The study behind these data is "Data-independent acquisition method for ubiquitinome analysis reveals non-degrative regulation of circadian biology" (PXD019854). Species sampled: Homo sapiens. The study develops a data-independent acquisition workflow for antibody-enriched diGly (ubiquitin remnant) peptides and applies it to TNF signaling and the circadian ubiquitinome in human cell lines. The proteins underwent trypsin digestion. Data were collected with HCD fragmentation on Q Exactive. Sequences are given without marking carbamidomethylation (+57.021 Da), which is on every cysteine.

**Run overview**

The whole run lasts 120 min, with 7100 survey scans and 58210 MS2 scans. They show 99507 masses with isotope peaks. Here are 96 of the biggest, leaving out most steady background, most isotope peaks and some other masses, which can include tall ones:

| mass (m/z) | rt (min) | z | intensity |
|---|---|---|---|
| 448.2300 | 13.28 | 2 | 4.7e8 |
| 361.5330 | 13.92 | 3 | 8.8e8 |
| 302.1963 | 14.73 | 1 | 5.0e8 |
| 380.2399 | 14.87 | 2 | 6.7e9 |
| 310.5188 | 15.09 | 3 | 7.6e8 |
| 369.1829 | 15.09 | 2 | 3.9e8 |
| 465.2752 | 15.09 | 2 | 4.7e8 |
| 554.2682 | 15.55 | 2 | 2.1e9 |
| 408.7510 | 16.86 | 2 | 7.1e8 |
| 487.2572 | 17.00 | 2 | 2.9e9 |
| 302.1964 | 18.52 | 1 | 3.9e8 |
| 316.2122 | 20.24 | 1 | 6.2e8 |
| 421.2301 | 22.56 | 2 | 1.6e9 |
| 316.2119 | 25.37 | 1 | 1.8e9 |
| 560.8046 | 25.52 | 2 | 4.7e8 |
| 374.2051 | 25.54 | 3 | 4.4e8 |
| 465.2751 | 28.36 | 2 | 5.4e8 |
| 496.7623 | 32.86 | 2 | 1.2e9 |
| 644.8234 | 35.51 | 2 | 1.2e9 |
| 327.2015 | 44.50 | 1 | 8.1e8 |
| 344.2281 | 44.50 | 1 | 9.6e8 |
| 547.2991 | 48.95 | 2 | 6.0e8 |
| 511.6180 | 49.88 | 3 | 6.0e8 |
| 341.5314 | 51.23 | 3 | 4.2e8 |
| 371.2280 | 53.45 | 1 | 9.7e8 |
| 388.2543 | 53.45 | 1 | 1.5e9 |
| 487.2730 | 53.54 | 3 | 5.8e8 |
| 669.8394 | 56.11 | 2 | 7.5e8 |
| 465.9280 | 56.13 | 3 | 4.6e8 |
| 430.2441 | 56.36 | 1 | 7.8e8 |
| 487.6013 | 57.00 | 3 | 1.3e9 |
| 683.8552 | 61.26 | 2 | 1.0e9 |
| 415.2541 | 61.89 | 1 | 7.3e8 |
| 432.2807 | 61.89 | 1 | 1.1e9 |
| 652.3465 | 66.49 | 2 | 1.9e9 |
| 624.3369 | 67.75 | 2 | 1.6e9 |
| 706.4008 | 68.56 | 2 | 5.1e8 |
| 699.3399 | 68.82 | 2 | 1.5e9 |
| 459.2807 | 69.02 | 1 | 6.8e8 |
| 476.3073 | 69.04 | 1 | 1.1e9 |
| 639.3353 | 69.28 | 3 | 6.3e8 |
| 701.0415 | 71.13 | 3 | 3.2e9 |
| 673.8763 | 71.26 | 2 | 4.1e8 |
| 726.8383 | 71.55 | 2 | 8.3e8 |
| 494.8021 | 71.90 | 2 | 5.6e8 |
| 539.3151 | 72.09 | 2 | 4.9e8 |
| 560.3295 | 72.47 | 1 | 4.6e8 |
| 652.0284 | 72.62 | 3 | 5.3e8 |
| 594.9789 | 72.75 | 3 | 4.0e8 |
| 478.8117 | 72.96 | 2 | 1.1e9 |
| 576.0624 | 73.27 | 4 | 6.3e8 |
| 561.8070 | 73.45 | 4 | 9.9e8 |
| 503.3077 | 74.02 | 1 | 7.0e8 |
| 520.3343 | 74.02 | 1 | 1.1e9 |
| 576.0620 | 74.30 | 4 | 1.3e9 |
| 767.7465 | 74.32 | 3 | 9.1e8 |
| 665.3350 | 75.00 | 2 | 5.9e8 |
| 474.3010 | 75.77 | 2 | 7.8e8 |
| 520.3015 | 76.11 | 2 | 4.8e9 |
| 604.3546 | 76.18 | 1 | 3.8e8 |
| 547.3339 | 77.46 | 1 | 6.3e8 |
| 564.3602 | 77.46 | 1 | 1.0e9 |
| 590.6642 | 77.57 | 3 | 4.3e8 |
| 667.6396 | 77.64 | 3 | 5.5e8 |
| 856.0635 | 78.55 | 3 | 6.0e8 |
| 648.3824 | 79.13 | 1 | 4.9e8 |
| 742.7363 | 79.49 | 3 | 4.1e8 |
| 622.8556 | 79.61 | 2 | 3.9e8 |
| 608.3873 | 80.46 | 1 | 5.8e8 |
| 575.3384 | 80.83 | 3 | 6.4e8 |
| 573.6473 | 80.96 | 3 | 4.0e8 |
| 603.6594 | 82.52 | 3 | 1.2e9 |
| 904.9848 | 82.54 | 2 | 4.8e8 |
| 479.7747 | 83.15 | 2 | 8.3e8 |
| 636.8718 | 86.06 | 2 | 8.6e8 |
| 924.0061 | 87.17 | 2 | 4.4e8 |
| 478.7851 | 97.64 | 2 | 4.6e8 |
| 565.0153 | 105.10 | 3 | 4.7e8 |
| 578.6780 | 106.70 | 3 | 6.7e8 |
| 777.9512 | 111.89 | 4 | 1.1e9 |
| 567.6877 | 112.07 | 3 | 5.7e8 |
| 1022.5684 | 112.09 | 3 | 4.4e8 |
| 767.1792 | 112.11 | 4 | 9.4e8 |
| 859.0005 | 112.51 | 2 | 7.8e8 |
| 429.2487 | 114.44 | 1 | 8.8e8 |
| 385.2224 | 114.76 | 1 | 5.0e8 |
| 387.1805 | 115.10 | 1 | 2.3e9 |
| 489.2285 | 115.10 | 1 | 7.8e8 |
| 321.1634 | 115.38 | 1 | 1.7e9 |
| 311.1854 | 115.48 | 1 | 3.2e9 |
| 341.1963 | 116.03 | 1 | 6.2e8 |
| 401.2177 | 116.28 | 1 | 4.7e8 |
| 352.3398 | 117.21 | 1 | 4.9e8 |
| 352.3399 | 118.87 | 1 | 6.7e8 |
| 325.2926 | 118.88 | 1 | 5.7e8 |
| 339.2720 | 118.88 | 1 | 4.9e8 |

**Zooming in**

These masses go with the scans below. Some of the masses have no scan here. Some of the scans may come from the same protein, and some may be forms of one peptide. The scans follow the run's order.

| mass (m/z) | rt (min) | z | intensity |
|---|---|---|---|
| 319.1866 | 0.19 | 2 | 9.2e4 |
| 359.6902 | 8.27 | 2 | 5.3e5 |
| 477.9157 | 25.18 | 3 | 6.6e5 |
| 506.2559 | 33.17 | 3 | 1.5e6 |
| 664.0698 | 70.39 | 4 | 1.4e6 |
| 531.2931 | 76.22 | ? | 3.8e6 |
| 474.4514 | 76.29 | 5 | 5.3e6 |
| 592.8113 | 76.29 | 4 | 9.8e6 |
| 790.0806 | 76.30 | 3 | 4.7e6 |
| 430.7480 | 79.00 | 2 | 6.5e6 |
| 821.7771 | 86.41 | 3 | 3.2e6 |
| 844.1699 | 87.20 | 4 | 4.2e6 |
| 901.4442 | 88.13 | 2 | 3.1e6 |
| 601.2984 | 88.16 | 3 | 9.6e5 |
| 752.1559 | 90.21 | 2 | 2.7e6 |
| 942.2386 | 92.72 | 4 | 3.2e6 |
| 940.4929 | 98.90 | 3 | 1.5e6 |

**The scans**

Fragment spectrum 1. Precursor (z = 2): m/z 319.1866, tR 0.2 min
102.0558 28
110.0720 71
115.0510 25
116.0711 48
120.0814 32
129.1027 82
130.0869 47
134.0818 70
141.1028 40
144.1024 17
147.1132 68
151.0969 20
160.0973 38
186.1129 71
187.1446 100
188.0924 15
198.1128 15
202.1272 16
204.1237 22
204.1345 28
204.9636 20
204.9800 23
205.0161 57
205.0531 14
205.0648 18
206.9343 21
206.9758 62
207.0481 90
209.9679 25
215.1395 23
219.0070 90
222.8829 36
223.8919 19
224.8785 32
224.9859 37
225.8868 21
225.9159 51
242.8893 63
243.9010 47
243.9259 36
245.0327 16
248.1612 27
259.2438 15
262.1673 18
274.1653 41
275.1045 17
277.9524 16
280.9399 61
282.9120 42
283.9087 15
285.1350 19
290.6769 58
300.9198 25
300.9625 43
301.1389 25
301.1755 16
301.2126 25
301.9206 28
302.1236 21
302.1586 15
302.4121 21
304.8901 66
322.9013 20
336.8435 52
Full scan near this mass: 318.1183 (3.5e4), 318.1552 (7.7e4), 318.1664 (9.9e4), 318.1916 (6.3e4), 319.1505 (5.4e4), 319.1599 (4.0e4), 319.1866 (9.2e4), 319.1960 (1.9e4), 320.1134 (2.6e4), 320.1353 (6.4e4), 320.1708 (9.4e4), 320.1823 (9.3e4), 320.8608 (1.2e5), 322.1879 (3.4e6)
Best match: none found

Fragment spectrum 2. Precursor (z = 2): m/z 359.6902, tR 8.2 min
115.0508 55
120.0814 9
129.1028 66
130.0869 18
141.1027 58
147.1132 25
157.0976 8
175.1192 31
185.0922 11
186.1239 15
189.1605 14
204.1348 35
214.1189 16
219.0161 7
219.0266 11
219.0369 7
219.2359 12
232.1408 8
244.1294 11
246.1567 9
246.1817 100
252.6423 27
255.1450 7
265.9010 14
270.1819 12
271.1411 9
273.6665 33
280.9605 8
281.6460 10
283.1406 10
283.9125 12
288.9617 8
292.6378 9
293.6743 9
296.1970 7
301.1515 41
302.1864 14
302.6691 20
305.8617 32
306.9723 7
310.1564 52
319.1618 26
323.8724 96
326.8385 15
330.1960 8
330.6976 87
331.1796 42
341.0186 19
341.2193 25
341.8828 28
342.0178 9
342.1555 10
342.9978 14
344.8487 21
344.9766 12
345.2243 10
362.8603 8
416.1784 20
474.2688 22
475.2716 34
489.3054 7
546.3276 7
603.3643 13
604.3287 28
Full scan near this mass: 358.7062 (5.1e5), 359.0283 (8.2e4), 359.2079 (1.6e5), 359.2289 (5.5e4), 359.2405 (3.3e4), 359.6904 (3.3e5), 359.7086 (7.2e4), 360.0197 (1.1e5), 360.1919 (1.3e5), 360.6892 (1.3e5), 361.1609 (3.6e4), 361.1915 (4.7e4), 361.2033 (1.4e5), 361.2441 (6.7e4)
Best match: NVSDGVK [moderate]
Protein: Mitochondrial nucleoid-associated protein 1 (MTNAP1, Q9BSJ5), if the peptide is right
Identified fragments: y2 at 246.18; y1-H2O at 129.10; b3 at 301.15; y6 at 604.33; y1 at 147.11; b4 at 416.18; y6++ at 302.67; y1-NH3 at 130.09; b2 at 214.12; a2 at 186.12; y5-H2O++ at 244.13; b3-H2O at 283.14

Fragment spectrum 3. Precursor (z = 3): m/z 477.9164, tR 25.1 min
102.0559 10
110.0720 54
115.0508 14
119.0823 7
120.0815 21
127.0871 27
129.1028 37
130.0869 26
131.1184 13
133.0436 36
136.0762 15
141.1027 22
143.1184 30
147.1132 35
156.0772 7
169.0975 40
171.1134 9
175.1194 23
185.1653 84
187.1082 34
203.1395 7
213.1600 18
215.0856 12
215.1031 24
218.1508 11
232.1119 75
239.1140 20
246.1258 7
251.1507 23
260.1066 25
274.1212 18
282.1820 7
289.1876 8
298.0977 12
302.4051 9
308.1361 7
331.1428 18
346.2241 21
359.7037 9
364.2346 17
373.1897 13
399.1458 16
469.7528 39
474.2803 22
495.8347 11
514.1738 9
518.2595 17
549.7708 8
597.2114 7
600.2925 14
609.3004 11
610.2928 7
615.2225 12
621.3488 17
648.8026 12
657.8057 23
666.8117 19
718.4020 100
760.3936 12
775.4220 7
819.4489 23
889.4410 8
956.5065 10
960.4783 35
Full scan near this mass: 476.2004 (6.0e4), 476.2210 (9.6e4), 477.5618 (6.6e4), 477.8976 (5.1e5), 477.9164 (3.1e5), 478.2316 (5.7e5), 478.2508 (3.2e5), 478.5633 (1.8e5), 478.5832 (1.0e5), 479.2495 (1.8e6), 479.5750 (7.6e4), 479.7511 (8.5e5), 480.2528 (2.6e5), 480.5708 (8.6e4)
Best match: VLCVAEK[GG]NDAAK [very strong]
Protein: DNA topoisomerase 3-alpha (TOP3A, Q13472)
Identified fragments: a2 at 185.17; y1-H2O at 129.10; imm C(cam) at 133.04; y1 at 147.11; y8 at 960.48; y1-NH3 at 130.09; b2 at 213.16; internal CVA at 331.14; y5 at 518.26; b3 at 373.19; y6 at 760.39; y2 at 218.15; imm E at 102.06; y3 at 289.19; y7 at 889.44; y10++ at 610.29

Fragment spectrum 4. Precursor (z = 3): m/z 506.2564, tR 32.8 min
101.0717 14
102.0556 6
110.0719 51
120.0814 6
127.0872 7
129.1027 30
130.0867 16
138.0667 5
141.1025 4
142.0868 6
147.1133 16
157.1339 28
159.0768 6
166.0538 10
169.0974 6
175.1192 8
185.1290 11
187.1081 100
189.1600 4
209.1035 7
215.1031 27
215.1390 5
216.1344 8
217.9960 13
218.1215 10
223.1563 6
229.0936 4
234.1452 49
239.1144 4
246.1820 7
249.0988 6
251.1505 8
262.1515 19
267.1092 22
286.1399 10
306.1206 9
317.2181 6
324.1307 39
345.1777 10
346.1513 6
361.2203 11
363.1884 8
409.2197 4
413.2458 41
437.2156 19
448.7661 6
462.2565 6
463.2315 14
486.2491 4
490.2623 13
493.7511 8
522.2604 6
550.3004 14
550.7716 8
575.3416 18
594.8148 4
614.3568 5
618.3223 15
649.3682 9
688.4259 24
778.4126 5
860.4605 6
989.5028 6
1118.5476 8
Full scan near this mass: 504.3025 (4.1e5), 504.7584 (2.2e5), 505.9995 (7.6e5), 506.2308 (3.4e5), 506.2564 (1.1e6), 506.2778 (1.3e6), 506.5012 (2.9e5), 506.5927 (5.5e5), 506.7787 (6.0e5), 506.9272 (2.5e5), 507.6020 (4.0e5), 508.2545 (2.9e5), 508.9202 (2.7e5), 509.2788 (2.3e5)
Best match: DVAIEEK[GG]QEVSR [strong]
Protein: Sperm-associated antigen 5 (SPAG5, Q96R06)
Identified fragments: a2 at 187.11; b2 at 215.10; y2 at 262.15; y5 at 618.32; imm Q at 101.07; y4 at 490.26; y3 at 361.22; b3 at 286.14; y1 at 175.12; y8 at 1118.55; y8-H2O++ at 550.77; imm E at 102.06; y7 at 989.50; y6 at 860.46; y7-H2O++ at 486.25

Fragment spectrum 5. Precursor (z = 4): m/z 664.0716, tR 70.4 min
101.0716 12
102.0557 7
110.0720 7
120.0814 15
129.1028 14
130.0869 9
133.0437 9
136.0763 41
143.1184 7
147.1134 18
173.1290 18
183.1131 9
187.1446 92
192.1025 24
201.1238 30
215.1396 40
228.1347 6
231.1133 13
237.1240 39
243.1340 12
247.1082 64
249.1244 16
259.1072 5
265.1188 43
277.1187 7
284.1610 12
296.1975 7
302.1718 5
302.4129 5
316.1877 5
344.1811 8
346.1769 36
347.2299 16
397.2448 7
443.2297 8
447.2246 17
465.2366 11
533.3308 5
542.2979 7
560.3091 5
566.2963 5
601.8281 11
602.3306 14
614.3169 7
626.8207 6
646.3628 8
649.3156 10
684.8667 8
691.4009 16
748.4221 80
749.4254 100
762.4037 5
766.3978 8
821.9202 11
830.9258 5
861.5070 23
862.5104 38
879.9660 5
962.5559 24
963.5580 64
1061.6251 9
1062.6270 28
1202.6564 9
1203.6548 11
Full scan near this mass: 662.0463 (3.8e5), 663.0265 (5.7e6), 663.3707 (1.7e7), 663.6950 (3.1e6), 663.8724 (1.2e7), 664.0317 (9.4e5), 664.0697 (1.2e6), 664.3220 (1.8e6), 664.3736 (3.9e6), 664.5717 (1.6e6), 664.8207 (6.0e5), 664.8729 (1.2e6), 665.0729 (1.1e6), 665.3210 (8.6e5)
Best match: EFLEDTCVQYVQK[GG]HISAENTK [strong]
Protein: Endothelial protein C receptor (PROCR, Q9UNN8)
Identified fragments: imm Y at 136.08; y4-H2O++ at 237.12; y1 at 147.11; a2 at 249.12; imm F at 120.08; y1-H2O at 129.10; imm Q at 101.07; y13-NH3++ at 821.92; y6 at 649.32; imm C(cam) at 133.04; y1-NH3 at 130.09; y12++ at 766.40; y11++ at 684.87; imm H at 110.07; b2 at 277.12; a1 at 102.06; y10-NH3++ at 626.82; y14++ at 879.97; b2-H2O at 259.11; y7 at 762.40
Probable co-eluting peptide: YTVTLGGTSVTVK/2 at m/z 663.37, with b2 at 265.12; y3 at 347.23; b4 at 465.24; y5 at 533.33; y7 at 691.40; y8 at 748.42; y9 at 861.51; y10 at 962.56; y11 at 1061.63

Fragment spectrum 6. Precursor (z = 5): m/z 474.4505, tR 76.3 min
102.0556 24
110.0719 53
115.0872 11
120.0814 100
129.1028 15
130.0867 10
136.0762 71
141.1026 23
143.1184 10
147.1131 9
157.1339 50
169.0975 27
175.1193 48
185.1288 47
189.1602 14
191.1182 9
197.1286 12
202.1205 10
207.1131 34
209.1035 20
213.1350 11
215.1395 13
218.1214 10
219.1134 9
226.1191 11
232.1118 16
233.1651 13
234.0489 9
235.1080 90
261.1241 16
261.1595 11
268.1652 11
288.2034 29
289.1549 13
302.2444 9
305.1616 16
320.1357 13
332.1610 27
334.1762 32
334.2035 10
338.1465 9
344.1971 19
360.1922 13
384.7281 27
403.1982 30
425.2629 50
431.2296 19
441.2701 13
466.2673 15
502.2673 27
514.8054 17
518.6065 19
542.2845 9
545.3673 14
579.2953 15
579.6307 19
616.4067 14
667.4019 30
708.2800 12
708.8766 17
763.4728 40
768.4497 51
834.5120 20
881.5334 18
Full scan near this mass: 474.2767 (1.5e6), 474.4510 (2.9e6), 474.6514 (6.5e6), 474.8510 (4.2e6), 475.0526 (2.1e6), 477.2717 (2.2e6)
Best match: YAVPALEAHCVEFLTK[GG]HLR [very strong]
Protein: BTB/POZ domain-containing protein 1 (BTBD1, Q9H0C5)
Identified fragments: imm F at 120.08; b2 at 235.11; imm Y at 136.08; imm H at 110.07; y5 at 768.45; y3 at 425.26; y1 at 175.12; a2 at 207.11; b3 at 334.18; y4 at 667.40; y2 at 288.20; b5 at 502.27; internal PA at 169.10; y5++ at 384.73; imm E at 102.06; internal PA-CO at 141.10; internal AH at 209.10; b4 at 431.23; y11+++ at 518.61; y6 at 881.53; y10++ at 708.88; y7++ at 514.81; y6++ at 441.27; internal FL-CO at 233.17; internal LT at 215.14; internal EAH-H2O at 320.14; internal VP at 197.13; internal FL at 261.16; y3++ at 213.14; internal AVP at 268.17; y4++ at 334.20; internal EAH at 338.15; y12+++ at 542.28
Probable co-eluting peptide: IAFAITAIK/2 at m/z 474.30, with y1 at 147.11; b2 at 185.13; y5 at 545.37; y6 at 616.41; y7 at 763.47; y8 at 834.51

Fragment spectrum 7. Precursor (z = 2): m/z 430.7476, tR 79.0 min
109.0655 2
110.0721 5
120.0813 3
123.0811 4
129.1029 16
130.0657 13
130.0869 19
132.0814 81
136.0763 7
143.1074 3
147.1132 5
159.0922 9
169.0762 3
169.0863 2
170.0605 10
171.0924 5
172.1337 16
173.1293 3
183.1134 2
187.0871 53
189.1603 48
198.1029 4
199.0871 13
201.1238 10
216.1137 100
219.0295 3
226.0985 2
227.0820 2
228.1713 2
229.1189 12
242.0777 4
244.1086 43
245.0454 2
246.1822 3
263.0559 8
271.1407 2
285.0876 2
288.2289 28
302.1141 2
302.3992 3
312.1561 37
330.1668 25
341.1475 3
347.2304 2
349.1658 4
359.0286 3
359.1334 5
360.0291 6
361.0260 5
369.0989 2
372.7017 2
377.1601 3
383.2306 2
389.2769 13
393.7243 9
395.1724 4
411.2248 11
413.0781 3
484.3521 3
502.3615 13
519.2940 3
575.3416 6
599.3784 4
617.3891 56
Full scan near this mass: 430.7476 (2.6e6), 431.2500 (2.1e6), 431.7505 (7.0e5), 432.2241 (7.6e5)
Best match: unidentified

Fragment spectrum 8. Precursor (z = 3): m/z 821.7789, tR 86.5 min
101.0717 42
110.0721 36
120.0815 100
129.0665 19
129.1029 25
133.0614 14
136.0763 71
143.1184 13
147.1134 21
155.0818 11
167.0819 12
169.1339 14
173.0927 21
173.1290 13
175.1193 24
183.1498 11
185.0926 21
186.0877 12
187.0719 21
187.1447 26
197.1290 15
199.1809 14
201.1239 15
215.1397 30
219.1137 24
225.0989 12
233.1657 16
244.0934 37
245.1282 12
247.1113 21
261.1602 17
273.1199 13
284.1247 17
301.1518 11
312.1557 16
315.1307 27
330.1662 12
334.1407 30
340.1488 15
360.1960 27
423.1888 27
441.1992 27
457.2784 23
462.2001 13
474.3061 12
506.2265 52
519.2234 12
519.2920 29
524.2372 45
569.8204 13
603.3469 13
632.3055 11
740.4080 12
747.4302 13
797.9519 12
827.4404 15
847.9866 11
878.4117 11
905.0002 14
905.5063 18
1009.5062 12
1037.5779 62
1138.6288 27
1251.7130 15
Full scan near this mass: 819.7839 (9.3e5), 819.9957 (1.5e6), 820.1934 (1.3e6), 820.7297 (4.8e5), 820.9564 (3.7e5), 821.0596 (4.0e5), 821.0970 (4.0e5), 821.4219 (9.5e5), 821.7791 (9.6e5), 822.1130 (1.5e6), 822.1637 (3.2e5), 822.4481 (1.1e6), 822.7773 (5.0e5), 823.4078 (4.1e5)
Best match: [Gln->pyro-Glu]-QDLTTLDVTK[GG]LTPLSHEVISR [very strong]
Protein: Eukaryotic translation initiation factor 2 subunit 3B (EIF2S3B, Q2VIR3) (or a close relative)
Identified fragments: y9 at 1037.58; b5-H2O at 524.24; imm Q at 101.07; imm H at 110.07; y9++ at 519.29; b4 at 441.20; y10 at 1138.63; b4-H2O at 423.19; y1 at 175.12; y4-NH3 at 457.28; y15++ 13C at 905.51; a3 at 312.16; y11 at 1251.71; y7 at 827.44; b3 at 340.15; y15++ at 905.00; y5 at 603.35; y12++ at 747.43; y10++ at 569.82; y6 at 740.41; internal DLT at 330.17; y2-NH3 at 245.13; y13++ at 797.95; y4 at 474.31

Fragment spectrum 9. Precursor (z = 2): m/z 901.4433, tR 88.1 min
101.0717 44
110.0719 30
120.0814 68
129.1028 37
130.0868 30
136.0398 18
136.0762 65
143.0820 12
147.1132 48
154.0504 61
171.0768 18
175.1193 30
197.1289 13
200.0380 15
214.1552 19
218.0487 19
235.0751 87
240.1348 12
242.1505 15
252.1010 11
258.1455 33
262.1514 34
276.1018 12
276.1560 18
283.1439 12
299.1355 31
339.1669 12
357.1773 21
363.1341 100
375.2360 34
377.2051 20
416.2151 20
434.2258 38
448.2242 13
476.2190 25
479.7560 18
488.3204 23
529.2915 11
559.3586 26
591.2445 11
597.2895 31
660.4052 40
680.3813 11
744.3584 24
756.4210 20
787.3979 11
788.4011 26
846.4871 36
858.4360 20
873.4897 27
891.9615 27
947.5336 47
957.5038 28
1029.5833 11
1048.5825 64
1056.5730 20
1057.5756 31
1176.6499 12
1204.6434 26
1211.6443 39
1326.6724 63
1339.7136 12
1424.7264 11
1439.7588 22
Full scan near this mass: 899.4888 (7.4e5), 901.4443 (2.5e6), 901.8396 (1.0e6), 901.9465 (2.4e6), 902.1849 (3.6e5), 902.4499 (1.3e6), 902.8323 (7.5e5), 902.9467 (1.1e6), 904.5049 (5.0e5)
Best match: SM[Oxidation]QLDYTTWTALLSR [very strong]
Protein: Sperm-associated antigen 5 (SPAG5, Q96R06)
Identified fragments: b3 at 363.13; b2 at 235.08; imm Y at 136.08; y9 at 1048.58; y11 at 1326.67; y8 at 947.53; imm Q at 101.07; y6 at 660.41; y10 at 1211.64; y7 at 846.49; y2 at 262.15; y3 at 375.24; b3-CH4SO at 299.14; y1 at 175.12; y5 at 559.36; b4 at 476.22; y4 at 488.32; y12 at 1439.76; internal QLD at 357.18; internal QL-CO at 214.16; b2-CH4SO at 171.08; internal QL at 242.15; a4 at 448.22; internal M[Oxidation]Q at 276.10; b5 at 591.24

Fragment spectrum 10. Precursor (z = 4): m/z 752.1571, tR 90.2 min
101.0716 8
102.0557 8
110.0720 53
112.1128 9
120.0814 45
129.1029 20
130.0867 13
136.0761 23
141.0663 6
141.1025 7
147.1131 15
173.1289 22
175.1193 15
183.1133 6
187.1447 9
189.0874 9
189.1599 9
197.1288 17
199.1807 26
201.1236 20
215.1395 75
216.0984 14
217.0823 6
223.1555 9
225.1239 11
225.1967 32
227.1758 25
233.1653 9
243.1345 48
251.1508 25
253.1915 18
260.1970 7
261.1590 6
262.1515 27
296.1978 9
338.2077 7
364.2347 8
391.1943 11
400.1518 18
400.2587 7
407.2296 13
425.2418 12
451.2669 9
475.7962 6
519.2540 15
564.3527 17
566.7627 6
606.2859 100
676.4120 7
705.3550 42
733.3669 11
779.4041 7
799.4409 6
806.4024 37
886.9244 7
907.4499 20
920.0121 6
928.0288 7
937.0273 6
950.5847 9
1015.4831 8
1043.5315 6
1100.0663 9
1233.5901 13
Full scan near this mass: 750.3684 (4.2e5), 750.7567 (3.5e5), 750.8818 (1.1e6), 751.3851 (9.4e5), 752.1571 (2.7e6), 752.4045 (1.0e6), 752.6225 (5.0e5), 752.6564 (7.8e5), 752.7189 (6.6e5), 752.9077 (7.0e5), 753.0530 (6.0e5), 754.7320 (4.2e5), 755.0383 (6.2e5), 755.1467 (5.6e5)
Best match: ELISLLHLSLLHLEEDK[GG]TTVSQESR selected as M+1 [very strong]
Protein: Sperm-associated antigen 5 (SPAG5, Q96R06)
Identified fragments: y5 at 606.29; a2 at 215.14; imm H at 110.07; b2 at 243.13; y6 at 705.36; y7 at 806.40; y2 at 262.15; internal LI-CO at 199.18; internal LI at 227.18; internal LH at 251.15; internal IS-CO at 173.13; y8 at 907.45; internal IS at 201.12; y1 at 175.12; y4 at 519.25; internal SQ at 216.10; b4-H2O at 425.24; b2-H2O at 225.12; y3 at 391.19; internal ES-CO at 189.09; y18++ at 1100.07; internal LH-CO at 223.16; internal SLLH at 451.27; a1 at 102.06; internal LLH at 364.23; imm Q at 101.07; y19+++ at 779.40; y14++ at 886.92; b3-H2O at 338.21; b12-H2O++ at 676.41; internal IS-H2O at 183.11; internal ES at 217.08; y17++ at 1043.53

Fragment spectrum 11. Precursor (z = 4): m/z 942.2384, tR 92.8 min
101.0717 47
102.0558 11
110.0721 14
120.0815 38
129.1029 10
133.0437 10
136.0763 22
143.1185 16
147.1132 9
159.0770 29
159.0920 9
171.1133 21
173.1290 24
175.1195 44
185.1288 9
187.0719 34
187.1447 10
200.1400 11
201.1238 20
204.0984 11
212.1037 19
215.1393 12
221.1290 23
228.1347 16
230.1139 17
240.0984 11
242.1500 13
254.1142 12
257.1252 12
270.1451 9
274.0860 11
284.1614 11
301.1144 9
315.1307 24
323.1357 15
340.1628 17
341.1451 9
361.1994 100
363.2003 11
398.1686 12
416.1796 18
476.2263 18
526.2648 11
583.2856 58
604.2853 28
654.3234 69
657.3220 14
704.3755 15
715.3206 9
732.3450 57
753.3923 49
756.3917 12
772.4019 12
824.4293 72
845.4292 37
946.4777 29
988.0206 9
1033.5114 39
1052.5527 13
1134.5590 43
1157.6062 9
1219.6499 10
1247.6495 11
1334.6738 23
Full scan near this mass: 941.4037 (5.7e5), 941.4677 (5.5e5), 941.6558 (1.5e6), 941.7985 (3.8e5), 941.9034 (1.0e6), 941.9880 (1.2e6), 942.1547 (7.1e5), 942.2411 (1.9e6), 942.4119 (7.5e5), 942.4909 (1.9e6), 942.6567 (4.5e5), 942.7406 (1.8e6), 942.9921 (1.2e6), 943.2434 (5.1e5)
Best match: DAQTQLVGLHAK[GG]QEELVQQTVSLTSTLQQDWR selected as M+1 [strong]
Protein: Sperm-associated antigen 5 (SPAG5, Q96R06)
Identified fragments: y2 at 361.20; y5 at 732.35; imm Q at 101.07; y1 at 175.12; y9 at 1134.56; y8 at 1033.51; y6 at 845.43; b2 at 187.07; a2 at 159.08; y7 at 946.48; y4 at 604.29; b3 at 315.13; internal TV-CO at 173.13; y11 at 1334.67; internal GL at 171.11; internal TV at 201.12; internal QT-H2O at 212.10; b4 at 416.18; y3 at 476.23; internal QT at 230.11; internal GL-CO at 143.12; internal VQ at 228.13; b6 at 657.32; imm H at 110.07; internal QL at 242.15; internal LT at 215.14; b7 at 756.39; internal QQ at 257.13; b4-H2O at 398.17; imm E at 102.06; internal VQ-CO at 200.14; y10 at 1247.65; internal LT-CO at 187.14; imm W at 159.09; b20-H2O++ at 1157.61; y5-NH3 at 715.32; b17++ at 988.02

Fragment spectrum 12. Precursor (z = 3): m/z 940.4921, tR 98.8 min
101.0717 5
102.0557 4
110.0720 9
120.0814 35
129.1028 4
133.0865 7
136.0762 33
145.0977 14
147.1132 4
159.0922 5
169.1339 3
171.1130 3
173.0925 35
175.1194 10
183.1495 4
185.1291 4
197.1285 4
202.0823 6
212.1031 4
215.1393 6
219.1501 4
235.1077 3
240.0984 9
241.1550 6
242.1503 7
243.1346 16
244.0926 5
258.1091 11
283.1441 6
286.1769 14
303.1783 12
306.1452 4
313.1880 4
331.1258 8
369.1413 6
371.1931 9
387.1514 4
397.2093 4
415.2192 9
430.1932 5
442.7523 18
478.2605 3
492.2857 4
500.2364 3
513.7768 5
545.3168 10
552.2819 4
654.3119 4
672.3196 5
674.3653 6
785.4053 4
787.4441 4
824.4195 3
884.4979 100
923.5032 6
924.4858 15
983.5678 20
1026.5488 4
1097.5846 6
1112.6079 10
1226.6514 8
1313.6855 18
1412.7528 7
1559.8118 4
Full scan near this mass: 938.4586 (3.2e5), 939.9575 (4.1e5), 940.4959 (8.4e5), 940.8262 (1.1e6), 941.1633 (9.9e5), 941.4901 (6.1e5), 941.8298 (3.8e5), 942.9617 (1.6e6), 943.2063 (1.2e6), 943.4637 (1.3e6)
Best match: TALEQELGLAAYFVSNEVPLEK[GG]GAR [very strong]
Protein: Protein GREB1 (GREB1, Q4ZG55)
Identified fragments: y7 at 884.50; imm F at 120.08; b2 at 173.09; imm Y at 136.08; y8 at 983.57; y11 at 1313.69; y7++ at 442.75; internal LE at 243.13; b3 at 286.18; a2 at 145.10; y3 at 303.18; internal EQ at 258.11; y4 at 545.32; y1 at 175.12; y9 at 1112.61; internal EQ-H2O at 240.10; b4 at 415.22; internal LEQ at 371.19; internal SNE at 331.13; y10 at 1226.65; internal GLA at 242.15; y12 at 1412.75; internal LE-CO at 215.14; y5 at 674.37; b11 at 1097.58; internal SN at 202.08; internal EQE-H2O at 369.14; internal NE at 244.09; b6 at 672.32; imm Q at 101.07; internal VSNE at 430.19; internal GLAA at 313.19; internal AAY at 306.15; internal VP at 197.13; imm E at 102.06; y13 at 1559.81; b4-H2O at 397.21; internal EQE at 387.15; internal AL at 185.13; b6-H2O at 654.31; y8++ at 492.29; y6 at 787.44; b7 at 785.41; b10 at 1026.55; internal VP-CO at 169.13; internal LG at 171.11; b8-H2O at 824.42; internal AY at 235.11; internal LEQE at 500.24

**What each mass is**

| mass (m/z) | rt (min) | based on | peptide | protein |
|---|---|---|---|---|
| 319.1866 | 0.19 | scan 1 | unlabelled | - |
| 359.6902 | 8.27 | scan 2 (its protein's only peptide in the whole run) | NVSDGVK (uncertain) | MTNAP1, if the peptide is right (rests on one peptide) |
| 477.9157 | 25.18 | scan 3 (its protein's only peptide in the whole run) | VLCVAEK[GG]NDAAK | TOP3A (rests on one peptide) |
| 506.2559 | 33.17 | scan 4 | DVAIEEK[GG]QEVSR | SPAG5 |
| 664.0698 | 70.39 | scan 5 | EFLEDTCVQYVQK[GG]HISAENTK | PROCR |
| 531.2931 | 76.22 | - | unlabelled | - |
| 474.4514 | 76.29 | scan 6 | YAVPALEAHCVEFLTK[GG]HLR | BTBD1 |
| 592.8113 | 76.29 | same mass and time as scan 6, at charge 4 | YAVPALEAHCVEFLTK[GG]HLR | BTBD1 |
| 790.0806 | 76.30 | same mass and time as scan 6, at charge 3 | YAVPALEAHCVEFLTK[GG]HLR | BTBD1 |
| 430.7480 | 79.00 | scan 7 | unlabelled | - |
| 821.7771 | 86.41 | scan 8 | [Gln->pyro-Glu]-QDLTTLDVTK[GG]LTPLSHEVISR | EIF2S3B (or a close relative) |
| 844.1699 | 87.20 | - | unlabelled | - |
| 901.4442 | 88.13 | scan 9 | SM[Oxidation]QLDYTTWTALLSR | SPAG5 |
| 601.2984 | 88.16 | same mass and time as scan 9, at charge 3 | SM[Oxidation]QLDYTTWTALLSR | SPAG5 |
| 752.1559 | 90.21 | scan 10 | ELISLLHLSLLHLEEDK[GG]TTVSQESR selected as M+1 | SPAG5 |
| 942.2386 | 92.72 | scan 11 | DAQTQLVGLHAK[GG]QEELVQQTVSLTSTLQQDWR selected as M+1 | SPAG5 |
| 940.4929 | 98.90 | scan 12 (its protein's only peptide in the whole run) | TALEQELGLAAYFVSNEVPLEK[GG]GAR | GREB1 (rests on one peptide) |

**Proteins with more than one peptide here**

- Scans 4, 9, 10 and 11: 4 peptides of Sperm-associated antigen 5 (SPAG5, Q96R06). These scans cover residues 513-537, 615-661 and 681-692 of its 1193 residues.